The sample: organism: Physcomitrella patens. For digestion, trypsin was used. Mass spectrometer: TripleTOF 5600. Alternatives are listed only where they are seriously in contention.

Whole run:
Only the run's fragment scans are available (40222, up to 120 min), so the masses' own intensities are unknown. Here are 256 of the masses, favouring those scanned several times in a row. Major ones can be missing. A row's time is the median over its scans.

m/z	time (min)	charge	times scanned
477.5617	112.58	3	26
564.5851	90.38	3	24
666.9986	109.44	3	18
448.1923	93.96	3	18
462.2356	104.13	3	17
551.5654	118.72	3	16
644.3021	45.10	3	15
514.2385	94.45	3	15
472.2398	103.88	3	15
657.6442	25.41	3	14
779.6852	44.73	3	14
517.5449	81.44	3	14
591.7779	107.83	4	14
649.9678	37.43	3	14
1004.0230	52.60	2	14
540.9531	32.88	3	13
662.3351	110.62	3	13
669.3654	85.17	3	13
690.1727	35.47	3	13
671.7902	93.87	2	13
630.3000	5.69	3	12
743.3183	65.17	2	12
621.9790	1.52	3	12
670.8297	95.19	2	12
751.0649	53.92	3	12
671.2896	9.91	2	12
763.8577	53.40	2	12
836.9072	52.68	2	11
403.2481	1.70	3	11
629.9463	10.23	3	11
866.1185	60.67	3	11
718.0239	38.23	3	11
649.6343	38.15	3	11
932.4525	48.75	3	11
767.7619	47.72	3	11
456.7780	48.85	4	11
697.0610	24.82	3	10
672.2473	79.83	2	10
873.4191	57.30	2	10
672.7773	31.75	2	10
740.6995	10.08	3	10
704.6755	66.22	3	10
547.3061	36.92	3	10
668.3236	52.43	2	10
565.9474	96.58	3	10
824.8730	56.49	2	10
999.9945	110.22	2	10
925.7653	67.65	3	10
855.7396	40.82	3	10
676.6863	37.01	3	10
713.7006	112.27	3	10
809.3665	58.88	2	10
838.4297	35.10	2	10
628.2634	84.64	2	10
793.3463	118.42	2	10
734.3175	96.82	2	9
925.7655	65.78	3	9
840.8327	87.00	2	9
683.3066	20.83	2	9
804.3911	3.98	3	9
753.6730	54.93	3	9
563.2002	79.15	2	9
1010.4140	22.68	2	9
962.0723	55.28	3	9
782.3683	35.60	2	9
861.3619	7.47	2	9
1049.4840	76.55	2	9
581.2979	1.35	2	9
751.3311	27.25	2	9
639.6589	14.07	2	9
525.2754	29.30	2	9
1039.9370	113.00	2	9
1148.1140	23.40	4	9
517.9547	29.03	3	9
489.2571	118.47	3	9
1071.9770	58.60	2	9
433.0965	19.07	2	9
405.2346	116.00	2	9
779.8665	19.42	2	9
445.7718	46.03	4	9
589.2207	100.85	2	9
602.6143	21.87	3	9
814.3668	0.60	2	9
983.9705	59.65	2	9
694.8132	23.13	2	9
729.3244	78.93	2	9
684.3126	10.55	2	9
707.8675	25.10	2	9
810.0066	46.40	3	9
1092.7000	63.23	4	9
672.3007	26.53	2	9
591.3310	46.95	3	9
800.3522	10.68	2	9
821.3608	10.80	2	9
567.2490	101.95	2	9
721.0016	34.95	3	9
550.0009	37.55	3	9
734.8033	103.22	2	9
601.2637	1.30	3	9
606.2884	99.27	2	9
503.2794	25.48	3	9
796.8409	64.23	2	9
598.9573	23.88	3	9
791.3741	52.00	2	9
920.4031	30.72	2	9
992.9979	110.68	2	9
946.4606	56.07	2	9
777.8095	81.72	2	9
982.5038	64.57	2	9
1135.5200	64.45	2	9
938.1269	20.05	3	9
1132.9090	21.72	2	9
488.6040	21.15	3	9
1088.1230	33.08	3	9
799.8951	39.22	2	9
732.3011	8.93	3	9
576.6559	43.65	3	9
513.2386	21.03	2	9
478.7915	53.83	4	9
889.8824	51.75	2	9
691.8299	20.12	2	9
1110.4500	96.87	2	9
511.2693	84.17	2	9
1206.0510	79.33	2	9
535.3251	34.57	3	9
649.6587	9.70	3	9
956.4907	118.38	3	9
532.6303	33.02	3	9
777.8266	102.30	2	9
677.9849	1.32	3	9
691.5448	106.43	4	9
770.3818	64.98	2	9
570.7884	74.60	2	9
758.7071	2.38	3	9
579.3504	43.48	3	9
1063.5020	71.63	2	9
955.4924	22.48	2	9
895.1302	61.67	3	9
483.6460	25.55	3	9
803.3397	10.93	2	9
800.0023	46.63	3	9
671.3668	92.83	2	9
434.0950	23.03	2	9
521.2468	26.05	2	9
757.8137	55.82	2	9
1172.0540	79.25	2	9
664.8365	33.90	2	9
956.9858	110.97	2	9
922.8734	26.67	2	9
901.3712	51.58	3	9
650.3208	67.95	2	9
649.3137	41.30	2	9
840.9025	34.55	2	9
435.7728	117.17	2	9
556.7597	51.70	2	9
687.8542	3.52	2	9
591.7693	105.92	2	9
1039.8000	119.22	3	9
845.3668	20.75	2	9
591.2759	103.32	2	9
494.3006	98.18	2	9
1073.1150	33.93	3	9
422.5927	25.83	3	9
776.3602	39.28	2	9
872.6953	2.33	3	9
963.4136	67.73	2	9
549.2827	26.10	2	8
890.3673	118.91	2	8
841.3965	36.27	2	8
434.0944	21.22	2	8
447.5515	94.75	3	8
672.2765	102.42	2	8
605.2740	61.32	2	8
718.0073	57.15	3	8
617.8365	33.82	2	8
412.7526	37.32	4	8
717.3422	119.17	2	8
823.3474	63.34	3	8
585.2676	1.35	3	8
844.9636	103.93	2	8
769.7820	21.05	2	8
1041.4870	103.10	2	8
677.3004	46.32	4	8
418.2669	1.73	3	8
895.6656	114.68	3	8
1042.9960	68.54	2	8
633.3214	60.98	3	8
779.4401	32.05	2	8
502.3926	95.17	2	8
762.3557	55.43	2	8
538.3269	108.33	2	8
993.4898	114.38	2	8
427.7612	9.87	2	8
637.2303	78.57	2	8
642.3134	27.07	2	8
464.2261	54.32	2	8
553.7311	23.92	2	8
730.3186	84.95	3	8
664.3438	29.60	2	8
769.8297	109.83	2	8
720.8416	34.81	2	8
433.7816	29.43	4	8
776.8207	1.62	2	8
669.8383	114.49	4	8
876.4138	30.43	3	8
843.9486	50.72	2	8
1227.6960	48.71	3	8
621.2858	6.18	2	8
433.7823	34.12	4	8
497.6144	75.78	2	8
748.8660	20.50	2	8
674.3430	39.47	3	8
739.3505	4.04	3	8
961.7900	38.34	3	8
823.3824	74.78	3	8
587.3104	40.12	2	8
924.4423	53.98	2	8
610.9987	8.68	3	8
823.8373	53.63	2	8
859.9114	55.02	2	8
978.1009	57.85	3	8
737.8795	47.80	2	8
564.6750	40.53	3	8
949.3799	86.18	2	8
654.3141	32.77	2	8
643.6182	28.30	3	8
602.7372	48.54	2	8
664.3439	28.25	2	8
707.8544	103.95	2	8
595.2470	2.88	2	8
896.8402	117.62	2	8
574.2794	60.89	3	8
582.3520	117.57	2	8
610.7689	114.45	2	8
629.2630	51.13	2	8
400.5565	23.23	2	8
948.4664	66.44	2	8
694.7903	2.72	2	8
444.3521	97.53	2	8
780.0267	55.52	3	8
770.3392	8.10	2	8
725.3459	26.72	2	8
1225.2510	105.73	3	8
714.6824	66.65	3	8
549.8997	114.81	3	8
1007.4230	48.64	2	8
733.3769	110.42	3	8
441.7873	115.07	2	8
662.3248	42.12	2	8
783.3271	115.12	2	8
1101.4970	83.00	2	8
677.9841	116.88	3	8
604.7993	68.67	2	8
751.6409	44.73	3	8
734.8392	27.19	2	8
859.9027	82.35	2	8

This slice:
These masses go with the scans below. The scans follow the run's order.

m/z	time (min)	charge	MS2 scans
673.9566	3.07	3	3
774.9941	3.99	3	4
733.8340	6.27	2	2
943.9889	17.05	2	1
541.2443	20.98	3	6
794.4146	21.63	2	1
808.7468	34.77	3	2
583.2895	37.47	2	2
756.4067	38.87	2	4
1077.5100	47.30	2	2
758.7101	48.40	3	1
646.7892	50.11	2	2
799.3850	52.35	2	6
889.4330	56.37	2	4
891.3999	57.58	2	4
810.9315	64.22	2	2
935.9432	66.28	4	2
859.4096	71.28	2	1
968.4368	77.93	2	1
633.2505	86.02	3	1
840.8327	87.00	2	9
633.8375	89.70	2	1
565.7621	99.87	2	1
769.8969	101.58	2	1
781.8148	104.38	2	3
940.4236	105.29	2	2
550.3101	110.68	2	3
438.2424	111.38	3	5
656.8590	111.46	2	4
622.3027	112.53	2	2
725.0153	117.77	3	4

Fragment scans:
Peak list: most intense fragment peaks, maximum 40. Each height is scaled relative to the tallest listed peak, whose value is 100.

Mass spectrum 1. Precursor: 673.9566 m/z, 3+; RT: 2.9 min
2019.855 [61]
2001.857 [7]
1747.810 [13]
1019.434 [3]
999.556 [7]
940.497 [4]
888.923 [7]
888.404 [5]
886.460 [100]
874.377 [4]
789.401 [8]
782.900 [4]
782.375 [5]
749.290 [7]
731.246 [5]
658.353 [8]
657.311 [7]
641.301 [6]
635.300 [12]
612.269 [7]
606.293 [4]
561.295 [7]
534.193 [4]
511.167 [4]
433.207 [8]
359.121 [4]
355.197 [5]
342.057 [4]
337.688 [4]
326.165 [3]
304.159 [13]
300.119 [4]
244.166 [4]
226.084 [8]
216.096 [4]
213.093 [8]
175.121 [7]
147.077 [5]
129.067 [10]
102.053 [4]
Annotation:
m/z 175.12: y1 +R
m/z 304.16: y2 +E
m/z 433.21: y3 +E
m/z 561.30: y4 +K
m/z 789.40: y6 +DL
m/z 886.46: y7 +P
m/z 999.56: y8 +L
m/z 658.35: y11^2 +TNT
m/z 782.38: y13^2 +TM[Oxidation]
m/z 1747.81: y15-98
m/z 359.12: b4-98
m/z 874.38: b16-98^2
m/z 147.08: a2
m/z 641.30: parent-98^3
m/z 2019.86: parent
m/z 216.10: internal-TN
m/z 102.05: E immonium
Sequence: SSS[Phospho]DTM[Oxidation]TNTLPDLKEER (tentative, 50%) / S[Phospho]SSDTM[Oxidation]TNTLPDLKEER (doubtful, 25%) / SS[Phospho]SDTM[Oxidation]TNTLPDLKEER (doubtful, 20%)
Too few site-determining ions to place the modification firmly.

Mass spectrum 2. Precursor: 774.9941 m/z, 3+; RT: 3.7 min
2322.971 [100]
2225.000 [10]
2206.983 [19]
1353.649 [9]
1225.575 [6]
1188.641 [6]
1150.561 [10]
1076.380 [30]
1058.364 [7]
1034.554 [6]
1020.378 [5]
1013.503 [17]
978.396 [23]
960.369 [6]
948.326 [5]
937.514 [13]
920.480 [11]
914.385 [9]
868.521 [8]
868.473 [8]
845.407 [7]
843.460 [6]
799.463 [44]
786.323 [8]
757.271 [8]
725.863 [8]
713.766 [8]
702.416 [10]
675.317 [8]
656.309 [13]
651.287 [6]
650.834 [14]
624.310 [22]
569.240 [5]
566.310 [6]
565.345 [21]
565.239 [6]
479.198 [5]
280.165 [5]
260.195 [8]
Annotation:
m/z 260.20: y2 +LK
m/z 702.42: y8
m/z 799.46: y9 +P
m/z 1150.56: y12 +PSS[Phospho]
m/z 624.31: y13^2 +P
m/z 948.33: b8
m/z 1076.38: b10 +AG
m/z 868.47: y10-98
m/z 978.40: b10-98
m/z 1058.36: b10-18
m/z 713.77: b14-98^2
m/z 2322.97: parent
Sequence: SS[Phospho]SSM[Oxidation]RESAGPPSS[Phospho]PGGSGALLK (doubtful, 20%) / S[Phospho]SSSM[Oxidation]RESAGPPSS[Phospho]PGGSGALLK (doubtful, 15%) / SSS[Phospho]SM[Oxidation]RESAGPPSS[Phospho]PGGSGALLK (doubtful, 15%) / SSSS[Phospho]M[Oxidation]RESAGPPSS[Phospho]PGGSGALLK (doubtful, 15%)
Too few site-determining ions to place the modification firmly.

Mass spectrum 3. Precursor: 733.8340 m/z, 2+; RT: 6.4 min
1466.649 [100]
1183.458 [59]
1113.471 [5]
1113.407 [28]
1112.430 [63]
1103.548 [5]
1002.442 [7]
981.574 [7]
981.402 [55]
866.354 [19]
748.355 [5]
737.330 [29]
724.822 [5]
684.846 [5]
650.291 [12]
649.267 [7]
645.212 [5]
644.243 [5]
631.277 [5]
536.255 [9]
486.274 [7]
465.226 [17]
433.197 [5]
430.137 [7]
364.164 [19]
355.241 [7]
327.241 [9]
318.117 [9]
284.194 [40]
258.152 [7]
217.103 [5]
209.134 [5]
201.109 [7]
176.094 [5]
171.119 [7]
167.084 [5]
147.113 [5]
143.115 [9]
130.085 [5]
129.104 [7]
Annotation:
m/z 147.11: y1 +K
m/z 364.16: y3 +C[Carbamidomethyl]G
m/z 536.26: y5 +AT
m/z 650.29: y6 +N
m/z 737.33: y7 +S
m/z 866.35: y8 +E
m/z 981.40: y9 +D
m/z 1112.43: y10 +M
m/z 1183.46: y11 +A
m/z 284.19: b3 +GIL
m/z 355.24: b4 +A
m/z 486.27: b5 +M
m/z 1002.44: b10
m/z 129.10: y1-18
m/z 130.09: y1-17
m/z 143.12: a2
m/z 724.82: parent-18^2
Sequence: GILAMDESNATC[Carbamidomethyl]GK (confident, 99%)

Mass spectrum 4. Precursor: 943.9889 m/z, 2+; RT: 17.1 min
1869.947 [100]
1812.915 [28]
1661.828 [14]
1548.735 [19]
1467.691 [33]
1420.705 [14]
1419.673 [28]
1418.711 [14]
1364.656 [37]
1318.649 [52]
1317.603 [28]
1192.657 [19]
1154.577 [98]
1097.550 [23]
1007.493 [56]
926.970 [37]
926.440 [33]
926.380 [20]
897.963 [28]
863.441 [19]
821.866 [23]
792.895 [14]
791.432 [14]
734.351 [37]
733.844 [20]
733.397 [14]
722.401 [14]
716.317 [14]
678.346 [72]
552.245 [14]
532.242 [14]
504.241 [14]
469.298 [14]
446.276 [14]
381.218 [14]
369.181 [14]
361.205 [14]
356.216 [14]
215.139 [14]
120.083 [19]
Annotation:
m/z 381.22: y3 +AYK
m/z 678.35: y6 +PAE
m/z 791.43: y7 +L
m/z 1007.49: y9 +TD
m/z 1154.58: y10 +F
m/z 1418.71: y12 +TY
m/z 469.30: b4
m/z 356.22: internal-LLE
m/z 369.18: internal-PAEA
m/z 532.24: internal-PAEAY
m/z 120.08: F immonium
Sequence: LLLETYFTDLPAEAYK (fairly confident, 90%)

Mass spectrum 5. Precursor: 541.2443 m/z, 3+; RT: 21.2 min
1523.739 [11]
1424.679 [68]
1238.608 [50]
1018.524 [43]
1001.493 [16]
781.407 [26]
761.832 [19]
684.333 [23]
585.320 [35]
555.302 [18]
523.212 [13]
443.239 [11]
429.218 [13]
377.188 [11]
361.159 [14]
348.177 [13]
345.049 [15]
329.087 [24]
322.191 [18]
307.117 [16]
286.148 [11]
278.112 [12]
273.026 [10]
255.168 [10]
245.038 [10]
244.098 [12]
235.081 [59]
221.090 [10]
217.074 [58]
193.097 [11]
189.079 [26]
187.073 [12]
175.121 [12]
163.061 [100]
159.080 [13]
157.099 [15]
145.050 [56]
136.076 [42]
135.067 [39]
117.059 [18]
Annotation:
m/z 175.12: y1 +R
m/z 322.19: y2 +F
m/z 761.83: y13^2
m/z 157.10: b2 +VG
m/z 585.32: y5-98
m/z 1018.52: y9-98
m/z 1238.61: y11-98
m/z 684.33: y12-98^2
m/z 1424.68: y13-98
m/z 278.11: internal-GYG
m/z 136.08: Y immonium
Sequence: VGEGYGYGRPPS[Phospho]FR (fairly confident, 95%)

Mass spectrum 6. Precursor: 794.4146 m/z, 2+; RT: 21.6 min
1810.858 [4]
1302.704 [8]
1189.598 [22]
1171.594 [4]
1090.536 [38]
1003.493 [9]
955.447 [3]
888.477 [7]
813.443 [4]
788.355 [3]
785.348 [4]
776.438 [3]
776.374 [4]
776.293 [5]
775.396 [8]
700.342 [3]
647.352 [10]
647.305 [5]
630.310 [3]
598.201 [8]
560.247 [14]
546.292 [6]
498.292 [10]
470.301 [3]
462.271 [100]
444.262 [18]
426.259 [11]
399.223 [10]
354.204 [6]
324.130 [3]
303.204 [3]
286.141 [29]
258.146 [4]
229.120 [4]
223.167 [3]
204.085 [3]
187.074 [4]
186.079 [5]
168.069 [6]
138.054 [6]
Annotation:
m/z 303.20: y3 +GVK
m/z 546.29: y5 +EN
m/z 775.40: y7 +QT
m/z 888.48: y8 +L
m/z 1003.49: y9 +D
m/z 1090.54: y10 +S
m/z 1189.60: y11 +V
m/z 1302.70: y12 +I
m/z 187.07: b2 +GE
m/z 286.14: b3 +V
m/z 399.22: b4 +I
m/z 498.29: b5 +V
m/z 700.34: b7 +SD
m/z 813.44: b8 +L
m/z 1171.59: b11 +QTE
m/z 630.31: y6-17
m/z 258.15: a3
m/z 470.30: a5
m/z 229.12: internal-EV
Sequence: GEVIVSDLQTENGVK (confident, 99%)

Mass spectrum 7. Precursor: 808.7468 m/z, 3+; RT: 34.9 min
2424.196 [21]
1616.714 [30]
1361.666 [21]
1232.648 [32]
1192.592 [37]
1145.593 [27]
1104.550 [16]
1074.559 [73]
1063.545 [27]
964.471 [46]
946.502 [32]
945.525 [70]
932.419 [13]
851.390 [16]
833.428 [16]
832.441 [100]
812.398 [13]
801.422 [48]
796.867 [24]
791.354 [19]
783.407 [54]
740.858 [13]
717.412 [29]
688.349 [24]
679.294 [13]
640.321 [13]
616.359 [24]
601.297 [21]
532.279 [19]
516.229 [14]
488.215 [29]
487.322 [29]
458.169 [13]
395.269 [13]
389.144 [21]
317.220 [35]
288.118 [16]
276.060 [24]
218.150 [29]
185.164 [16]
Annotation:
m/z 218.15: y2 +AK
m/z 317.22: y3 +V
m/z 487.32: y5 +GL
m/z 616.36: y6 +E
m/z 717.41: y7 +T
m/z 832.44: y8 +D
m/z 945.53: y9 +I
m/z 1074.56: y10 +E
m/z 1145.59: y11 +A
m/z 1232.65: y12 +S
m/z 1361.67: y13 +E
m/z 812.40: y15^2 +YV
m/z 488.22: b4
m/z 601.30: b5 +I
m/z 801.42: b7 +SI
m/z 964.47: b8 +Y
m/z 1063.55: b9 +V
m/z 1192.59: b10 +E
m/z 783.41: b7-18
m/z 185.16: a2
m/z 2424.20: parent
m/z 288.12: internal-ESA
m/z 389.14: internal-IC[Carbamidomethyl]D
Sequence: VIC[Carbamidomethyl]DISIYVESAEIDTEGLVAK (confident, 99%)

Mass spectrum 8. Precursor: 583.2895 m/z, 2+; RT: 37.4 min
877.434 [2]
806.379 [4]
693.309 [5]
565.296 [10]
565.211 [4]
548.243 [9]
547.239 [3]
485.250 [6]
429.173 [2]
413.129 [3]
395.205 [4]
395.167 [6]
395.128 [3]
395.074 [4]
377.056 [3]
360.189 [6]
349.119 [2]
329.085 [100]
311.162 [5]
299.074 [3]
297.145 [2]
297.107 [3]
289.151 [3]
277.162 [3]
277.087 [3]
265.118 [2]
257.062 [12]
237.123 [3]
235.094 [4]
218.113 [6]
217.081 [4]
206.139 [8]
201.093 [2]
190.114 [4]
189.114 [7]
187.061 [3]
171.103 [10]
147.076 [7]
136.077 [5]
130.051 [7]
Annotation:
m/z 147.08: y1 +Q
m/z 218.11: y2 +A
m/z 289.15: y3 +A
m/z 360.19: y4 +A
m/z 265.12: b2 +YT
m/z 693.31: b6
m/z 877.43: b8 +IA
m/z 130.05: y1-17
m/z 237.12: a2
m/z 136.08: Y immonium
Sequence: YTDEALIAAAQ (confident, 99%)

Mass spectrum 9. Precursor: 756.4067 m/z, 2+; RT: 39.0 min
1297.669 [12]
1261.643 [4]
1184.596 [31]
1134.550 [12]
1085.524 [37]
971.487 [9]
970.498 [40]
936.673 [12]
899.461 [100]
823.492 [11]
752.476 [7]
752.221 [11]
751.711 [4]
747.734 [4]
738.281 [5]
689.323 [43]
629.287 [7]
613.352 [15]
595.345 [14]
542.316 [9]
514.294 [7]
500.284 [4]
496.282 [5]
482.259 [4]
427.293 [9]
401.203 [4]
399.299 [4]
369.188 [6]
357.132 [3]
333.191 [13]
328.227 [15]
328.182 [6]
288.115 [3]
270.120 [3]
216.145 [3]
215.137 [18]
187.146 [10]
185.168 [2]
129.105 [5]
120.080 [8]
Annotation:
m/z 333.19: y3 +TGR
m/z 689.32: y7
m/z 899.46: y9 +PL
m/z 970.50: y10 +A
m/z 1085.52: y11 +D
m/z 1184.60: y12 +V
m/z 1297.67: y13 +I
m/z 215.14: b2 +TI
m/z 328.23: b3 +I
m/z 427.29: b4 +V
m/z 542.32: b5 +D
m/z 613.35: b6 +A
m/z 823.49: b8 +PL
m/z 595.35: b6-18
m/z 187.15: a2
m/z 399.30: a4
Sequence: TIIVDAPLPGSDTGR (confident, 99%)

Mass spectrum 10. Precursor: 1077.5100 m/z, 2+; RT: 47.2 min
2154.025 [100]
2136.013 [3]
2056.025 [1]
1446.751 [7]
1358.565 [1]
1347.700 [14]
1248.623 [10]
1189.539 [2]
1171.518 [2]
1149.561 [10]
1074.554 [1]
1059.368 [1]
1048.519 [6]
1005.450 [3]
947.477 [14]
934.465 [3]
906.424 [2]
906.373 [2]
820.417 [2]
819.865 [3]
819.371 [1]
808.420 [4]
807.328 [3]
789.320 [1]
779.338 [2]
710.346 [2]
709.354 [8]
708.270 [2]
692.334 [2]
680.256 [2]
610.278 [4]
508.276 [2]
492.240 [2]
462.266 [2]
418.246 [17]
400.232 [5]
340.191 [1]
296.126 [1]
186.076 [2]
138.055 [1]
Annotation:
m/z 692.33: y6
m/z 947.48: y9 +PGT
m/z 1048.52: y10 +T
m/z 1149.56: y11 +T
m/z 1248.62: y12 +V
m/z 1347.70: y13 +V
m/z 1446.75: y14 +V
m/z 708.27: b6
m/z 807.33: b7 +V
m/z 1005.45: b9 +VV
m/z 610.28: b6-98
m/z 709.35: b7-98
m/z 789.32: b7-18
m/z 808.42: b8-98
m/z 1189.54: b11-18
m/z 779.34: a7
m/z 2154.03: parent
Sequence: SNS[Phospho]PELVVVTTPGTTVSEEK (tentative, 55%) / S[Phospho]NSPELVVVTTPGTTVSEEK (doubtful, 35%)
Too few site-determining ions to place the modification firmly.

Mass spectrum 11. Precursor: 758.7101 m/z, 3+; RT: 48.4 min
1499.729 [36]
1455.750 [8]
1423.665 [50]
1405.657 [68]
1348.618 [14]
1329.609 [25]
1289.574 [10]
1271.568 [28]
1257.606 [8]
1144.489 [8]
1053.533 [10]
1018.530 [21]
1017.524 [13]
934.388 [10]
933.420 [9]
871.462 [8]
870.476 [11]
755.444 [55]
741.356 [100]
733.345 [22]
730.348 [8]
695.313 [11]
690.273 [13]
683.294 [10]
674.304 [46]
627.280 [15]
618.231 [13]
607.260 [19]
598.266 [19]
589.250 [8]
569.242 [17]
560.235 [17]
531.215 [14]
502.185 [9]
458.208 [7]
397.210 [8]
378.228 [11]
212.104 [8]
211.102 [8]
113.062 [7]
Annotation:
m/z 755.44: y7
m/z 378.23: y7^2
m/z 870.48: y8 +D
m/z 1017.52: y9 +F
m/z 458.21: b5
m/z 618.23: b6 +C[Carbamidomethyl]
m/z 1144.49: b11
Sequence: GM[Oxidation]PGVC[Carbamidomethyl]APFPNIFDPADLLAR (fairly confident, 90%)

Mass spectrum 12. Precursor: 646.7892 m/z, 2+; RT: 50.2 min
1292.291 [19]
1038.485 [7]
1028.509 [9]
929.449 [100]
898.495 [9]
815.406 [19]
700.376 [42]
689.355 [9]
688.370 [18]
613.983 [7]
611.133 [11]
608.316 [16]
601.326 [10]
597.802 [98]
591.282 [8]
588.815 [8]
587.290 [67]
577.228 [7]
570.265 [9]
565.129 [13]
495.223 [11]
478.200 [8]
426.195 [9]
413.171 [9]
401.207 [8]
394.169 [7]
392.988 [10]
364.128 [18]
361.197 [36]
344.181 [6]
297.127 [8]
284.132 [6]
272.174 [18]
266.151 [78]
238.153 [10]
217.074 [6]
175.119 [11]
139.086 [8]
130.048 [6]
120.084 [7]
Annotation:
m/z 175.12: y1 +R
m/z 361.20: y2 +W
m/z 587.29: y4 +PE
m/z 700.38: y5 +L
m/z 815.41: y6 +D
m/z 929.45: y7 +N
m/z 1028.51: y8 +V
m/z 364.13: b3 +S[Phospho]PV
m/z 570.27: y4-17
m/z 266.15: b3-98
m/z 495.22: b5-98
m/z 597.80: parent-98^2
m/z 426.20: internal-PVND
Sequence: S[Phospho]PVNDLPEWR (confident, 99%)

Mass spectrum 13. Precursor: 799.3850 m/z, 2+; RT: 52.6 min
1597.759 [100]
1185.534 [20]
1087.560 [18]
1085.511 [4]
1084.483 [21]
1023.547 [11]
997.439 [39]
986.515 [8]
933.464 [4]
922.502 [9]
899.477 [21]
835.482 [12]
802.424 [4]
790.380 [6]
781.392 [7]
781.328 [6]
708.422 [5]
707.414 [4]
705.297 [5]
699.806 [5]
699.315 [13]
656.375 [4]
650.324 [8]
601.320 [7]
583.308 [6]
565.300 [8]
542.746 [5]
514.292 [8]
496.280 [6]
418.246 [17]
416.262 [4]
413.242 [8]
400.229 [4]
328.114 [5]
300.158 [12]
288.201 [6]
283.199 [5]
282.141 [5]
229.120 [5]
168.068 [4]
Annotation:
m/z 288.20: y2 +LR
m/z 416.26: y3 +Q
m/z 997.44: y8
m/z 1084.48: y9 +S
m/z 542.75: y9^2
m/z 1185.53: y10 +T
m/z 229.12: b2 +EV
m/z 300.16: b3 +A
m/z 413.24: b4 +L
m/z 514.29: b5 +T
m/z 601.32: b6 +S
m/z 802.42: y7-98
m/z 899.48: y8-98
m/z 986.52: y9-98
m/z 1087.56: y10-98
m/z 282.14: b3-18
m/z 496.28: b5-18
m/z 583.31: b6-18
m/z 790.38: parent-18^2
m/z 1597.76: parent
Sequence: EVALTSPGS[Phospho]M[Oxidation]LQLR (confident, 99%)

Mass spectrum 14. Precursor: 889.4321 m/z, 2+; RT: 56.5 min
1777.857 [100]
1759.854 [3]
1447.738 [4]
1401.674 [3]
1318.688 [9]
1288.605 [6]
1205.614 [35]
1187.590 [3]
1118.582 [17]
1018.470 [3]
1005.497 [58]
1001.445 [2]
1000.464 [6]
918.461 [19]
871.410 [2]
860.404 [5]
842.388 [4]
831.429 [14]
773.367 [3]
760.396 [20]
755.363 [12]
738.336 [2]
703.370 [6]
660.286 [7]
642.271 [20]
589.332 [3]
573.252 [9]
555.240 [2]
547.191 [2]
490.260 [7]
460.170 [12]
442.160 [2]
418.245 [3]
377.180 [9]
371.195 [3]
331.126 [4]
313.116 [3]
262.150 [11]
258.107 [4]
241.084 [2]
Annotation:
m/z 262.15: y2 +SR
m/z 377.18: y3 +D
m/z 490.26: y4 +L
m/z 589.33: y5 +V
m/z 703.37: y6 +N
m/z 760.40: y7 +G
m/z 831.43: y8 +A
m/z 918.46: y9 +S
m/z 1005.50: y10 +S
m/z 1118.58: y11 +I
m/z 1205.61: y12 +S
m/z 1318.69: y13 +L
m/z 1447.74: y14 +E
m/z 331.13: b3 +DSQ
m/z 460.17: b4 +E
m/z 573.25: b5 +L
m/z 660.29: b6 +S
m/z 773.37: b7 +I
m/z 860.40: b8 +S
m/z 1018.47: b10 +SA
m/z 1288.61: b13 +GNV
m/z 1401.67: b14 +L
m/z 1187.59: y12-18
m/z 313.12: b3-18
m/z 442.16: b4-18
m/z 555.24: b5-18
m/z 642.27: b6-18
m/z 755.36: b7-18
m/z 842.39: b8-18
m/z 1000.46: b10-18
m/z 1001.45: b10-17
m/z 1777.86: parent
m/z 258.11: internal-QE
m/z 371.20: internal-QEL
Sequence: DSQELSISSAGNVLDSR (confident, 99%)

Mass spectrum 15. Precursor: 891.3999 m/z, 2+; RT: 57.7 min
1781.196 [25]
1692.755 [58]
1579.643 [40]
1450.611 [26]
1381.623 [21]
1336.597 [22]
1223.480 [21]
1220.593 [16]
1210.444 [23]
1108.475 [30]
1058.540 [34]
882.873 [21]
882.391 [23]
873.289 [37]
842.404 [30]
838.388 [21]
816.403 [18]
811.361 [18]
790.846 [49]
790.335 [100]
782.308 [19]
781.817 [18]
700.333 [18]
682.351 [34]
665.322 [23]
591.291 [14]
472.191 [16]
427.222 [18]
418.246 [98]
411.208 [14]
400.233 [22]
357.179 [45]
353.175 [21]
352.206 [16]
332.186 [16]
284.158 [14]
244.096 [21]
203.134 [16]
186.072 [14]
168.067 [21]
Annotation:
m/z 332.19: y3 +ELA
m/z 427.22: b4
m/z 682.35: b7 +PGT
m/z 1108.48: b11
m/z 1223.48: b12 +D
m/z 1336.60: b13 +L
m/z 1450.61: b14 +N
m/z 1579.64: b15 +E
m/z 1692.76: b16 +L
m/z 665.32: b7-17
m/z 842.40: parent-98^2
m/z 882.39: parent-18^2
m/z 882.87: parent-17^2
m/z 357.18: internal-LNE
Sequence: QLQGPGTSS[Phospho]ATDLNELA (tentative, 50%) / QLQGPGTS[Phospho]SATDLNELA (tentative, 40%) / QLQGPGTSSAT[Phospho]DLNELA (doubtful, 10%)
Too few site-determining ions to place the modification firmly.

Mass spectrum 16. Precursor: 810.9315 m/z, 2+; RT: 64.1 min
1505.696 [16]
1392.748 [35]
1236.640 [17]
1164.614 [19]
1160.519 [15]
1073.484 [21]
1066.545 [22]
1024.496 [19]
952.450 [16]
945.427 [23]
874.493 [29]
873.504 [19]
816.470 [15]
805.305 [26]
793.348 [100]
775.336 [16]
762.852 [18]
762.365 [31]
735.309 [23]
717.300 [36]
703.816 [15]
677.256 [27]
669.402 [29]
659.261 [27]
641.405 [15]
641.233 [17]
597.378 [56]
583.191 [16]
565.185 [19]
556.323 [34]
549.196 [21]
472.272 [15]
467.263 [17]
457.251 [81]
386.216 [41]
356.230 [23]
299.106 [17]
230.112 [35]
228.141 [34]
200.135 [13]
Annotation:
m/z 230.11: y2 +PN
m/z 386.22: y3 +R
m/z 457.25: y4 +A
m/z 556.32: y5 +V
m/z 669.40: y6 +L
m/z 816.47: y7 +F
m/z 873.50: y8 +G
m/z 1024.50: y9 +C[Trioxidation]
m/z 356.23: b3 +KQV
m/z 597.38: b5 +QI
m/z 952.45: b8 +C[Trioxidation]GF
m/z 1164.61: b10 +LV
m/z 467.26: b4-17
Sequence: KQVQIC[Trioxidation]GFLVARPN (fairly confident, 90%)

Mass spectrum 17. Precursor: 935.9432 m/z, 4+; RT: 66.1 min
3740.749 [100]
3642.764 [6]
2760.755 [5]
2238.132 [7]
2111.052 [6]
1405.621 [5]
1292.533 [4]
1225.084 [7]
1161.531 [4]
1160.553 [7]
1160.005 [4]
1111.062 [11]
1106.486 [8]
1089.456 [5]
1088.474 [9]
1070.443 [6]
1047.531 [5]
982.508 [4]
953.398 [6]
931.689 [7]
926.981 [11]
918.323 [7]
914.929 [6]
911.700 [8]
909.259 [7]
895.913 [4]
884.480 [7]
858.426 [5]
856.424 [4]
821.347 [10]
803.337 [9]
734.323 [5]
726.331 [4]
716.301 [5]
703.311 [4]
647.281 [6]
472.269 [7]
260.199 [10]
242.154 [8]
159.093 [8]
Annotation:
m/z 260.20: y2 +LK
m/z 472.27: y4 +PD
m/z 1225.08: y21^2
m/z 647.28: b6
m/z 734.32: b7 +S
m/z 821.35: b8 +S
m/z 1106.49: b11 +PST
m/z 1292.53: b12 +W
m/z 1405.62: b13 +L
m/z 703.31: b13^2
m/z 895.91: b16^2 +QQE
m/z 926.98: y17-98^2
m/z 2238.13: y20-98
m/z 716.30: b7-18
m/z 803.34: b8-18
m/z 1088.47: b11-18
m/z 931.69: parent-17^4
m/z 3740.75: parent
m/z 159.09: W immonium
Sequence: TSFSHSSSPSTWLQQETSIS[Phospho]PKREDTVNAPDLK (tentative, 50%) / TSFSHSSSPSTWLQQETS[Phospho]ISPKREDTVNAPDLK (doubtful, 15%) / TSFSHSSSPSTWLQQETSISPKREDT[Phospho]VNAPDLK (doubtful, 10%) / TSFSHSSSPSTWLQQET[Phospho]SISPKREDTVNAPDLK (doubtful, 10%)
Too few site-determining ions to place the modification firmly.

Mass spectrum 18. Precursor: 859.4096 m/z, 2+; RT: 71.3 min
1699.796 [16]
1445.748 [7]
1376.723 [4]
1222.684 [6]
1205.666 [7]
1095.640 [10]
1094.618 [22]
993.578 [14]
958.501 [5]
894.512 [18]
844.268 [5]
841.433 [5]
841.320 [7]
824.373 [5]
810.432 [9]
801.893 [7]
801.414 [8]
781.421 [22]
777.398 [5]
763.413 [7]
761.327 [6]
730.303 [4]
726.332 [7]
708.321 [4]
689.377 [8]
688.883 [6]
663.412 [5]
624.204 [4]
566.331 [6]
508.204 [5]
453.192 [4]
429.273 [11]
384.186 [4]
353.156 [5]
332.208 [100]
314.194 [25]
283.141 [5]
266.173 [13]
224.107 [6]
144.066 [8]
Annotation:
m/z 429.27: y4
m/z 566.33: y5 +H
m/z 781.42: y7 +TN
m/z 894.51: y8 +L
m/z 993.58: y9 +V
m/z 1094.62: y10 +T
m/z 1222.68: y11 +Q
m/z 688.88: y13^2 +PG
m/z 624.20: b6
m/z 763.41: y7-18
m/z 1205.67: y11-17
m/z 810.43: parent-98^2
m/z 283.14: internal-PGQ
m/z 353.16: internal-TNH
m/z 384.19: internal-PGQT
Sequence: SSS[Phospho]PGQTVLTNHPSLL (leaning, 75%) / SS[Phospho]SPGQTVLTNHPSLL (doubtful, 15%) / S[Phospho]SSPGQTVLTNHPSLL (doubtful, 10%)
Too few site-determining ions to place the modification firmly.

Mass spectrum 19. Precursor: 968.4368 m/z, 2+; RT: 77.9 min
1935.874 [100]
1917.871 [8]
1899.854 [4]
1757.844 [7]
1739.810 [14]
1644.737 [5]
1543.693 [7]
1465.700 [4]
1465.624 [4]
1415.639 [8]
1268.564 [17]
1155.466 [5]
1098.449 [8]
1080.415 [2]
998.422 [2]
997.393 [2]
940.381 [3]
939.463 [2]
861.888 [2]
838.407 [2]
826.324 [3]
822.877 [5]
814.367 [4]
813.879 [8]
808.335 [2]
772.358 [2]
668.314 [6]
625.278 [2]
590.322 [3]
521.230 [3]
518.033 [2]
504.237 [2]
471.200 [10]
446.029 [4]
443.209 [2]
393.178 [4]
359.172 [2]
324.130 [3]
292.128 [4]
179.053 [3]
Annotation:
m/z 292.13: y2 +IC[Carbamidomethyl]
m/z 393.18: y3 +T
m/z 521.23: y4 +Q
m/z 668.31: y5 +F
m/z 838.41: y7 +GL
m/z 939.46: y8 +T
m/z 1465.70: y14
m/z 324.13: b3 +HAD
m/z 471.20: b4 +F
m/z 625.28: b6 +PG
m/z 940.38: b9 +SNN
m/z 997.39: b10 +G
m/z 1098.45: b11 +T
m/z 1155.47: b12 +G
m/z 1268.56: b13 +L
m/z 1415.64: b14 +F
m/z 1543.69: b15 +Q
m/z 772.36: b15^2
m/z 1644.74: b16 +T
m/z 822.88: b16^2
m/z 1757.84: b17 +I
m/z 808.34: b8-18
m/z 813.88: b16-18^2
m/z 814.37: b16-17^2
m/z 1739.81: b17-18
m/z 1935.87: parent
Sequence: HADFPGSNNGTGLFQTIC[Carbamidomethyl] (confident, 99%)

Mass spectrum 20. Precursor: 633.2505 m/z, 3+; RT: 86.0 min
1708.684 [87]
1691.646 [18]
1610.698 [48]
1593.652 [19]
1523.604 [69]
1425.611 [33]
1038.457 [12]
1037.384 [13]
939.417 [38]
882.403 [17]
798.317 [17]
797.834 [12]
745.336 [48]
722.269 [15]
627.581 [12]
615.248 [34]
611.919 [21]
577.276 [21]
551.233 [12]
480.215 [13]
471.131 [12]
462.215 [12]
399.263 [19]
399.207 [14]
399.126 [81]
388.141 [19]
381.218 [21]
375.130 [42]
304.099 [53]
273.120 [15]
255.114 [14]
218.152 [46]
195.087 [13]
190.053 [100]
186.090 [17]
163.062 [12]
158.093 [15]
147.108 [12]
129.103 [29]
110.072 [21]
Annotation:
m/z 218.15: y2 +AK
m/z 462.22: y4 +ED
m/z 1037.38: y9
m/z 1523.60: y14
m/z 797.83: y15^2 +A
m/z 1708.68: y16 +N
m/z 190.05: b1 +[Acetyl]-M[Oxidation]
m/z 304.10: b2 +N
m/z 375.13: b3 +A
m/z 129.10: y1-18
m/z 745.34: y7-98
m/z 882.40: y8-98
m/z 939.42: y9-98
m/z 1425.61: y14-98
m/z 1610.70: y16-98
m/z 1691.65: y16-17
m/z 611.92: parent-64^3
m/z 627.58: parent-17^3
m/z 195.09: internal-GH
m/z 273.12: internal-NAS
m/z 110.07: H immonium
Sequence: [Acetyl]-M[Oxidation]NASNADVGHVS[Phospho]DEDAK (fairly confident, 90%)

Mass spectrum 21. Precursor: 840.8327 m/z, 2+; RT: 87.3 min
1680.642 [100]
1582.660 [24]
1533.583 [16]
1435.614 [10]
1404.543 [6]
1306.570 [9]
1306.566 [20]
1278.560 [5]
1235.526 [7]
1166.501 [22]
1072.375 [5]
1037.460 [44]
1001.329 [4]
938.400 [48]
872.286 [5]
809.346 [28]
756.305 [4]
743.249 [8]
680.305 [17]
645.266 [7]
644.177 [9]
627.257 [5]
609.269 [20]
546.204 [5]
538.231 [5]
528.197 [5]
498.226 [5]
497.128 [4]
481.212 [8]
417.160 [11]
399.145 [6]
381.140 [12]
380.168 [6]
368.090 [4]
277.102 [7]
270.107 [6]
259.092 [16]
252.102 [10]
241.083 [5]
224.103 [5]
Annotation:
m/z 277.10: y2 +EE
m/z 644.18: y5 +ES[Phospho]A
m/z 743.25: y6 +V
m/z 872.29: y7 +E
m/z 938.40: b9
m/z 1037.46: b10 +V
m/z 1166.50: b11 +E
m/z 1404.54: b13 +S[Phospho]A
m/z 1533.58: b14 +E
m/z 259.09: y2-18
m/z 417.16: y4-98
m/z 497.13: y4-18
m/z 546.20: y5-98
m/z 645.27: y6-98
m/z 1235.53: b12-98
m/z 1306.57: b13-98
m/z 1435.61: b14-98
m/z 1680.64: parent
Sequence: HNRSGAADEVES[Phospho]AEE (confident, 99%)

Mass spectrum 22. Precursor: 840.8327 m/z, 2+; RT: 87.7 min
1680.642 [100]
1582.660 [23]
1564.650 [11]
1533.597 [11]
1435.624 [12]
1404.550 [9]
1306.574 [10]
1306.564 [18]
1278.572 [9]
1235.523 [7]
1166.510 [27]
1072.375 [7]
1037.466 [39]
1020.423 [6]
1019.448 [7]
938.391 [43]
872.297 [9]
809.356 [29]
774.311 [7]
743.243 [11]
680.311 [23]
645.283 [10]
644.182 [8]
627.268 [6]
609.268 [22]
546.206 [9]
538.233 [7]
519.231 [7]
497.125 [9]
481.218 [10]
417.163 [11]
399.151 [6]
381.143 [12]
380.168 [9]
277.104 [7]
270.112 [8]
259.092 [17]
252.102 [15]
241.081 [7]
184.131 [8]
Same precursor as scan 21 and at about the same time. Shared peaks include that scan's b10, b11, b13, b14, y2, y5, y6 and y7.
Annotation:
m/z 277.10: y2 +EE
m/z 644.18: y5 +ES[Phospho]A
m/z 743.24: y6 +V
m/z 872.30: y7 +E
m/z 252.10: b2 +HN
m/z 809.36: b8
m/z 938.39: b9 +E
m/z 1037.47: b10 +V
m/z 519.23: b10^2
m/z 1166.51: b11 +E
m/z 1404.55: b13 +S[Phospho]A
m/z 1533.60: b14 +E
m/z 259.09: y2-18
m/z 417.16: y4-98
m/z 497.13: y4-18
m/z 546.21: y5-98
m/z 645.28: y6-98
m/z 774.31: y7-98
m/z 1019.45: b10-18
m/z 1020.42: b10-17
m/z 1235.52: b12-98
m/z 1306.57: b13-98
m/z 1435.62: b14-98
m/z 1680.64: parent
Sequence: HNRSGAADEVES[Phospho]AEE (confident, 99%)

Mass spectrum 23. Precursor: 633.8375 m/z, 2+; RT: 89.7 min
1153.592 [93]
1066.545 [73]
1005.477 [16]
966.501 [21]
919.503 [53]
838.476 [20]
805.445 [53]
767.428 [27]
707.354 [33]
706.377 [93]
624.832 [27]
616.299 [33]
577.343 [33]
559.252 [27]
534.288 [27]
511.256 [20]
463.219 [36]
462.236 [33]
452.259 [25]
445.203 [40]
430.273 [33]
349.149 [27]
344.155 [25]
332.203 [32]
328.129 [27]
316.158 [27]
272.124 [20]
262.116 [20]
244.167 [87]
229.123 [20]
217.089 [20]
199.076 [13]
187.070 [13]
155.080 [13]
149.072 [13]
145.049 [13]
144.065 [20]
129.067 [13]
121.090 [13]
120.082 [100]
Annotation:
m/z 244.17: y2 +PK
m/z 430.27: y4 +SV
m/z 577.34: y5 +F
m/z 706.38: y6 +E
m/z 805.45: y7 +V
m/z 919.50: y8 +N
m/z 1066.55: y9 +F
m/z 1153.59: y10 +S
m/z 462.24: b4
m/z 445.20: b4-17
m/z 624.83: parent-18^2
m/z 349.15: internal-SFN
m/z 463.22: internal-VEFS
m/z 120.08: F immonium
Sequence: LSFNVEFSVPK (confident, 99%)

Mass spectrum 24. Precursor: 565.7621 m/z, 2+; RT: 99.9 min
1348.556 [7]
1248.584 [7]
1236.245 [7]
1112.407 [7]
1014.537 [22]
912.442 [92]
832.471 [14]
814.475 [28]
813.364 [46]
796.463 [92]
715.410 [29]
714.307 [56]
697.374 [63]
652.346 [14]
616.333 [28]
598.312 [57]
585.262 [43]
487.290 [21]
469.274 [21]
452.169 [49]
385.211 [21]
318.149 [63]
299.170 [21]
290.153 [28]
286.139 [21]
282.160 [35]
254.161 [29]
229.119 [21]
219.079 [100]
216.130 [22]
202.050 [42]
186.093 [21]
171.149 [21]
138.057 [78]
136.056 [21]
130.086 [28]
Annotation:
m/z 585.26: y5
m/z 714.31: y6 +E
m/z 813.36: y7 +V
m/z 912.44: y8 +V
m/z 219.08: b2 +AM[Oxidation]
m/z 318.15: b3 +V
m/z 130.09: y1-17
m/z 216.13: y2-98
m/z 487.29: y5-98
m/z 616.33: y6-98
m/z 814.48: y8-98
m/z 290.15: a3
m/z 229.12: internal-VE
m/z 286.14: internal-VEG
Sequence: AM[Oxidation]VVEGLTS[Phospho]K (leaning, 80%) / AM[Oxidation]VVEGLT[Phospho]SK (doubtful, 15%)
Too few site-determining ions to place the modification firmly.

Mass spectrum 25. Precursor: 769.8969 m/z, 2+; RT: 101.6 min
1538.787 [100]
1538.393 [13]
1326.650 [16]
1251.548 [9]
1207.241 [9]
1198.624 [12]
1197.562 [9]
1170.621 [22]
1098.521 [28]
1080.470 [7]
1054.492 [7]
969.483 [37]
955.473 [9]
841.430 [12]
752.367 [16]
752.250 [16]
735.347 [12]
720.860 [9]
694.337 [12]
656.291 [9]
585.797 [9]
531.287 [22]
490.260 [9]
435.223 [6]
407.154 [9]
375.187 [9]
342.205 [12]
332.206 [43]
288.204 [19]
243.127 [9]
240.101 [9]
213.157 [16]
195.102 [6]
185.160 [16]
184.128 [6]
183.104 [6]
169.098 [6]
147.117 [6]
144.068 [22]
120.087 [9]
Annotation:
m/z 288.20: y2 +IR
m/z 531.29: y4 +NE
m/z 841.43: y6 +FY
m/z 969.48: y7 +Q
m/z 1098.52: y8 +E
m/z 1326.65: y10 +EV
m/z 213.16: b2 +VL
m/z 342.21: b3 +E
m/z 1538.79: parent
Sequence: VLEVEQFYNEIR (confident, 99%)

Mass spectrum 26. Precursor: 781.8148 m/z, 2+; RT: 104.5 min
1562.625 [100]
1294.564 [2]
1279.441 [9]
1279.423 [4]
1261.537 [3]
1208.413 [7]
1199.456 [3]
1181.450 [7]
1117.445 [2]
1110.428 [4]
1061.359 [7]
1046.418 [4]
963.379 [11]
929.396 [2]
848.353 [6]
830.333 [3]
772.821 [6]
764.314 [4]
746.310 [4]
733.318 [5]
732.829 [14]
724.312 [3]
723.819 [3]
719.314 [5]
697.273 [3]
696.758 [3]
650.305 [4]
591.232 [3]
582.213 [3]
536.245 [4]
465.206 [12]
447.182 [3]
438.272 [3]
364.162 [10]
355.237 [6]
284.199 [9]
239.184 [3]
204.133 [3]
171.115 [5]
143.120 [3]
Relative to scan 3, the neutral mass is about 95.96 Da heavier. Recurring here: that scan's b3, b4, y3, y5 and y6. Shifted by that mass: that scan's y10 to 1208.41, y11 to 1279.44.
Annotation:
m/z 204.13: y2 +GK
m/z 364.16: y3 +C[Carbamidomethyl]
m/z 465.21: y4 +T
m/z 536.25: y5 +A
m/z 650.31: y6 +N
m/z 1061.36: y9 +DES[Phospho]
m/z 1208.41: y10 +M[Oxidation]
m/z 1279.44: y11 +A
m/z 696.76: y12^2 +L
m/z 171.12: b2 +GI
m/z 284.20: b3 +L
m/z 355.24: b4 +A
m/z 1199.46: b11
m/z 719.31: y7-98
m/z 848.35: y8-98
m/z 963.38: y9-98
m/z 1110.43: y10-98
m/z 591.23: y11-98^2
m/z 1294.56: y12-98
m/z 438.27: b5-64
m/z 929.40: b9-98
m/z 1181.45: b11-18
m/z 1261.54: b12-98
m/z 143.12: a2
m/z 732.83: parent-98^2
m/z 772.82: parent-18^2
m/z 1562.63: parent
Sequence: GILAM[Oxidation]DES[Phospho]NATC[Carbamidomethyl]GK (confident, 99%)

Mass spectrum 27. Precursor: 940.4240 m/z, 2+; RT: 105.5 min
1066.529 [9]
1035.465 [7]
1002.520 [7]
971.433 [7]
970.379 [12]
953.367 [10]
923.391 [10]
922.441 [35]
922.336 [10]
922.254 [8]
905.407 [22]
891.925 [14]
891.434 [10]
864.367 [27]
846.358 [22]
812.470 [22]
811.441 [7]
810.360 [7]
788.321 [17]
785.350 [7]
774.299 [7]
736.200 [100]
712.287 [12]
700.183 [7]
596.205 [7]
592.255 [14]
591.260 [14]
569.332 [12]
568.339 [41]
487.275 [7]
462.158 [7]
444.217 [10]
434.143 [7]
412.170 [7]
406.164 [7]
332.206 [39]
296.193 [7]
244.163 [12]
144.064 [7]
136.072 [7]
Annotation:
m/z 244.16: y2 +PK
m/z 568.34: y5 +PVQ
m/z 812.47: y7 +PF
m/z 891.43: parent-98^2
Sequence: SGFNYS[Phospho]GGFAPFPVQPK (doubtful, 35%) / S[Phospho]GFNYSGGFAPFPVQPK (doubtful, 15%) / SGFNY[Phospho]SGGFAPFPVQPK (doubtful, 10%)
Too few site-determining ions to place the modification firmly.

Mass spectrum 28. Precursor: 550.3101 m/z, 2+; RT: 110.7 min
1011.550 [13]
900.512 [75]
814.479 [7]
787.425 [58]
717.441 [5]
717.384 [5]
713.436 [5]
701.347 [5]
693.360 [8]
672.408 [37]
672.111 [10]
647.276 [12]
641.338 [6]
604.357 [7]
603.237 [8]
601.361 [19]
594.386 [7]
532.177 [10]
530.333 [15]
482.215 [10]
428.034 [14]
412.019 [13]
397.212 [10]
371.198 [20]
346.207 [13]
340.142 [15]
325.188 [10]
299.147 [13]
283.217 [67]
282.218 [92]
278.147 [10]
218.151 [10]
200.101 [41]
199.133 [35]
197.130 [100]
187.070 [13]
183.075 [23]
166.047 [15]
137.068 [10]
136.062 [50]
Annotation:
m/z 218.15: y2 +AK
m/z 346.21: y4 +AG
m/z 530.33: y6 +IA
m/z 601.36: y7 +A
m/z 672.41: y8 +A
m/z 787.43: y9 +D
m/z 900.51: y10 +I
m/z 200.10: b2 +AQ
m/z 1011.55: y11-17
m/z 183.08: b2-17
Sequence: AQIDAAIAAGAK (confident, 99%)

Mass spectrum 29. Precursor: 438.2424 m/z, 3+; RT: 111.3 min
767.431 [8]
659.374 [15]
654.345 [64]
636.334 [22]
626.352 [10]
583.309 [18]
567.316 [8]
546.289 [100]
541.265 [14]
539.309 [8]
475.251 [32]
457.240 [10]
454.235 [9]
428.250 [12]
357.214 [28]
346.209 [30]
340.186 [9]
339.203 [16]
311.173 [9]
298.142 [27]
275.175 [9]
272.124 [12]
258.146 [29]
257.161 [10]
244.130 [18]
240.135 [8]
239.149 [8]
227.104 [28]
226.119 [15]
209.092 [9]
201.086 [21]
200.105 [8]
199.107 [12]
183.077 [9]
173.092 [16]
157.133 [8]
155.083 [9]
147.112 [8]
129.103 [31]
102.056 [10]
Annotation:
m/z 147.11: y1 +K
m/z 275.18: y2 +Q
m/z 346.21: y3 +A
m/z 475.25: y4 +E
m/z 546.29: y5 +A
m/z 659.37: y6 +I
m/z 244.13: b2 +DK
m/z 357.21: b3 +I
m/z 583.31: b5 +PE
m/z 654.35: b6 +A
m/z 767.43: b7 +I
m/z 129.10: y1-18
m/z 257.16: y2-18
m/z 258.15: y2-17
m/z 457.24: y4-18
m/z 226.12: b2-18
m/z 227.10: b2-17
m/z 339.20: b3-18
m/z 340.19: b3-17
m/z 636.33: b6-18
m/z 626.35: a6
m/z 173.09: internal-EA-28
m/z 183.08: internal-EA-18
m/z 200.11: internal-AQ
m/z 201.09: internal-EA
m/z 272.12: internal-AEA
m/z 298.14: internal-PEA
m/z 102.06: E immonium
Sequence: DKIPEAIAEAQK (confident, 99%)

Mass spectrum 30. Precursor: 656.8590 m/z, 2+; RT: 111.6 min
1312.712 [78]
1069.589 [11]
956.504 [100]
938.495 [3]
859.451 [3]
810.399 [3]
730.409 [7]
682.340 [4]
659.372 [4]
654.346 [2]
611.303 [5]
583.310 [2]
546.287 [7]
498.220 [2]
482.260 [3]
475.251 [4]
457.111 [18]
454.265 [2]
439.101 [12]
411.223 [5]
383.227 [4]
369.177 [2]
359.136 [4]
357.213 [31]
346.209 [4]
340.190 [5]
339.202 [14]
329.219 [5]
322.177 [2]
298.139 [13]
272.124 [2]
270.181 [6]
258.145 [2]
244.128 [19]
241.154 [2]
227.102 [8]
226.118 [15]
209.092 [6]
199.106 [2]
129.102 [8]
Same neutral mass as scan 29, in a different charge state and at about the same time. The peaks in common include scan 29's b2, b3, b5, b6, y3, y4, y5 and y6.
Annotation:
m/z 346.21: y3 +AQK
m/z 475.25: y4 +E
m/z 546.29: y5 +A
m/z 659.37: y6 +I
m/z 730.41: y7 +A
m/z 859.45: y8 +E
m/z 956.50: y9 +P
m/z 1069.59: y10 +I
m/z 244.13: b2 +DK
m/z 357.21: b3 +I
m/z 454.27: b4 +P
m/z 583.31: b5 +E
m/z 654.35: b6 +A
m/z 129.10: y1-18
m/z 258.15: y2-17
m/z 938.50: y9-18
m/z 226.12: b2-18
m/z 227.10: b2-17
m/z 339.20: b3-18
m/z 340.19: b3-17
m/z 411.22: b8-17^2
m/z 329.22: a3
m/z 1312.71: parent
m/z 272.12: internal-AEA
m/z 298.14: internal-PEA
m/z 482.26: internal-PEAIA
m/z 611.30: internal-PEAIAE
Sequence: DKIPEAIAEAQK (confident, 99%)

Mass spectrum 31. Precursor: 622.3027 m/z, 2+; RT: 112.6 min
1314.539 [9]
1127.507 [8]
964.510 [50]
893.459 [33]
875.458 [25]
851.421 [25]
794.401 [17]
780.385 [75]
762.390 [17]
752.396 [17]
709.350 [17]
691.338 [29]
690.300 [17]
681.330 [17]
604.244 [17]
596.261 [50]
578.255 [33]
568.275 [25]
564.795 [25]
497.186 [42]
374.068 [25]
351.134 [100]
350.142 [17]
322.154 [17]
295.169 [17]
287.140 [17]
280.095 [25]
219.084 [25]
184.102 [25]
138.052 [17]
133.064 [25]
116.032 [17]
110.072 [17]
Annotation:
m/z 280.10: y2 +M[Oxidation]N
m/z 351.13: y3 +A
m/z 596.26: b5
m/z 709.35: b6 +I
m/z 780.39: b7 +A
m/z 893.46: b8 +I
m/z 964.51: b9 +A
m/z 350.14: b3-18
m/z 578.26: b5-18
m/z 691.34: b6-18
m/z 762.39: b7-18
m/z 875.46: b8-18
m/z 568.28: a5
m/z 752.40: a7
m/z 110.07: H immonium
Sequence: ETHEVIAIAM[Oxidation]N (confident, 99%)

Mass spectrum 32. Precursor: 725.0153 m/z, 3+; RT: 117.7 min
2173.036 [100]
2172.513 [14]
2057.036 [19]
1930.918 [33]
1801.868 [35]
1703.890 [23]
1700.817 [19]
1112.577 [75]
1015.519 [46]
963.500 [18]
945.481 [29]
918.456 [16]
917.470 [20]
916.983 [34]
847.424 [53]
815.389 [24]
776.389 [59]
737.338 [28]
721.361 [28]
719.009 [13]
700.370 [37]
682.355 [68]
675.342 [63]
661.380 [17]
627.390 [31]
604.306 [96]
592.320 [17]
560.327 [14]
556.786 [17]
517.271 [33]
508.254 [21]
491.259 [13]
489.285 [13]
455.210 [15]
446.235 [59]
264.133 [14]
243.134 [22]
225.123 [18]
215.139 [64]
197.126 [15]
Annotation:
m/z 446.24: y4
m/z 517.27: y5 +A
m/z 604.31: y6 +S
m/z 675.34: y7 +A
m/z 776.39: y8 +T
m/z 847.42: y9 +A
m/z 918.46: y10 +A
m/z 1015.52: y11 +P
m/z 508.25: y11^2
m/z 1112.58: y12 +P
m/z 556.79: y12^2
m/z 737.34: y15^2 +PPS[Phospho]
m/z 815.39: y16^2 +R
m/z 1700.82: y17 +A
m/z 1801.87: y18 +T
m/z 1930.92: y19 +E
m/z 243.13: b2 +EL
m/z 700.37: b6
m/z 1703.89: y18-98
m/z 916.98: y19-98^2
m/z 225.12: b2-18
m/z 455.21: b4-18
m/z 682.36: b6-18
m/z 963.50: b9-98
m/z 215.14: a2
m/z 719.01: parent-18^3
m/z 2173.04: parent
Sequence: ELETARPPS[Phospho]PPAATASAPSSR (confident, 99%)

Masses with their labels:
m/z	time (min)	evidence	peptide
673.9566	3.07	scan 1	SSS[Phospho]DTM[Oxidation]TNTLPDLKEER (site uncertain)
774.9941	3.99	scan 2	SS[Phospho]SSM[Oxidation]RESAGPPSS[Phospho]PGGSGALLK (only a guess)
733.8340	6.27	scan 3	GILAMDESNATC[Carbamidomethyl]GK
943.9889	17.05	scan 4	LLLETYFTDLPAEAYK
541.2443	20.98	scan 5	VGEGYGYGRPPS[Phospho]FR
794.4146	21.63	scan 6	GEVIVSDLQTENGVK
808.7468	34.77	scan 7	VIC[Carbamidomethyl]DISIYVESAEIDTEGLVAK
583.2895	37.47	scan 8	YTDEALIAAAQ
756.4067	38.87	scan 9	TIIVDAPLPGSDTGR
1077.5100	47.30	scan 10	SNS[Phospho]PELVVVTTPGTTVSEEK (site uncertain)
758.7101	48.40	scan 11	GM[Oxidation]PGVC[Carbamidomethyl]APFPNIFDPADLLAR
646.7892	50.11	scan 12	S[Phospho]PVNDLPEWR
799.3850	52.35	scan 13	EVALTSPGS[Phospho]M[Oxidation]LQLR
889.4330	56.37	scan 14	DSQELSISSAGNVLDSR
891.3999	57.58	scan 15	QLQGPGTSS[Phospho]ATDLNELA (site uncertain)
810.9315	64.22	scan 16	KQVQIC[Trioxidation]GFLVARPN
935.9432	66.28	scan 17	TSFSHSSSPSTWLQQETSIS[Phospho]PKREDTVNAPDLK (site uncertain)
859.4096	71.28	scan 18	SSS[Phospho]PGQTVLTNHPSLL (site uncertain)
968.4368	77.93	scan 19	HADFPGSNNGTGLFQTIC[Carbamidomethyl]
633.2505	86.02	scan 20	[Acetyl]-M[Oxidation]NASNADVGHVS[Phospho]DEDAK
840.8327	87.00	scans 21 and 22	HNRSGAADEVES[Phospho]AEE
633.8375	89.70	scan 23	LSFNVEFSVPK
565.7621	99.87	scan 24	AM[Oxidation]VVEGLTS[Phospho]K (site uncertain)
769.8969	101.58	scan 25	VLEVEQFYNEIR
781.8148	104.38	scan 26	GILAM[Oxidation]DES[Phospho]NATC[Carbamidomethyl]GK
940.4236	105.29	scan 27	SGFNYS[Phospho]GGFAPFPVQPK (only a guess)
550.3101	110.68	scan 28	AQIDAAIAAGAK
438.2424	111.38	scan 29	DKIPEAIAEAQK
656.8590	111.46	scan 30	DKIPEAIAEAQK
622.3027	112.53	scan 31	ETHEVIAIAM[Oxidation]N
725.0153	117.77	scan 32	ELETARPPS[Phospho]PPAATASAPSSR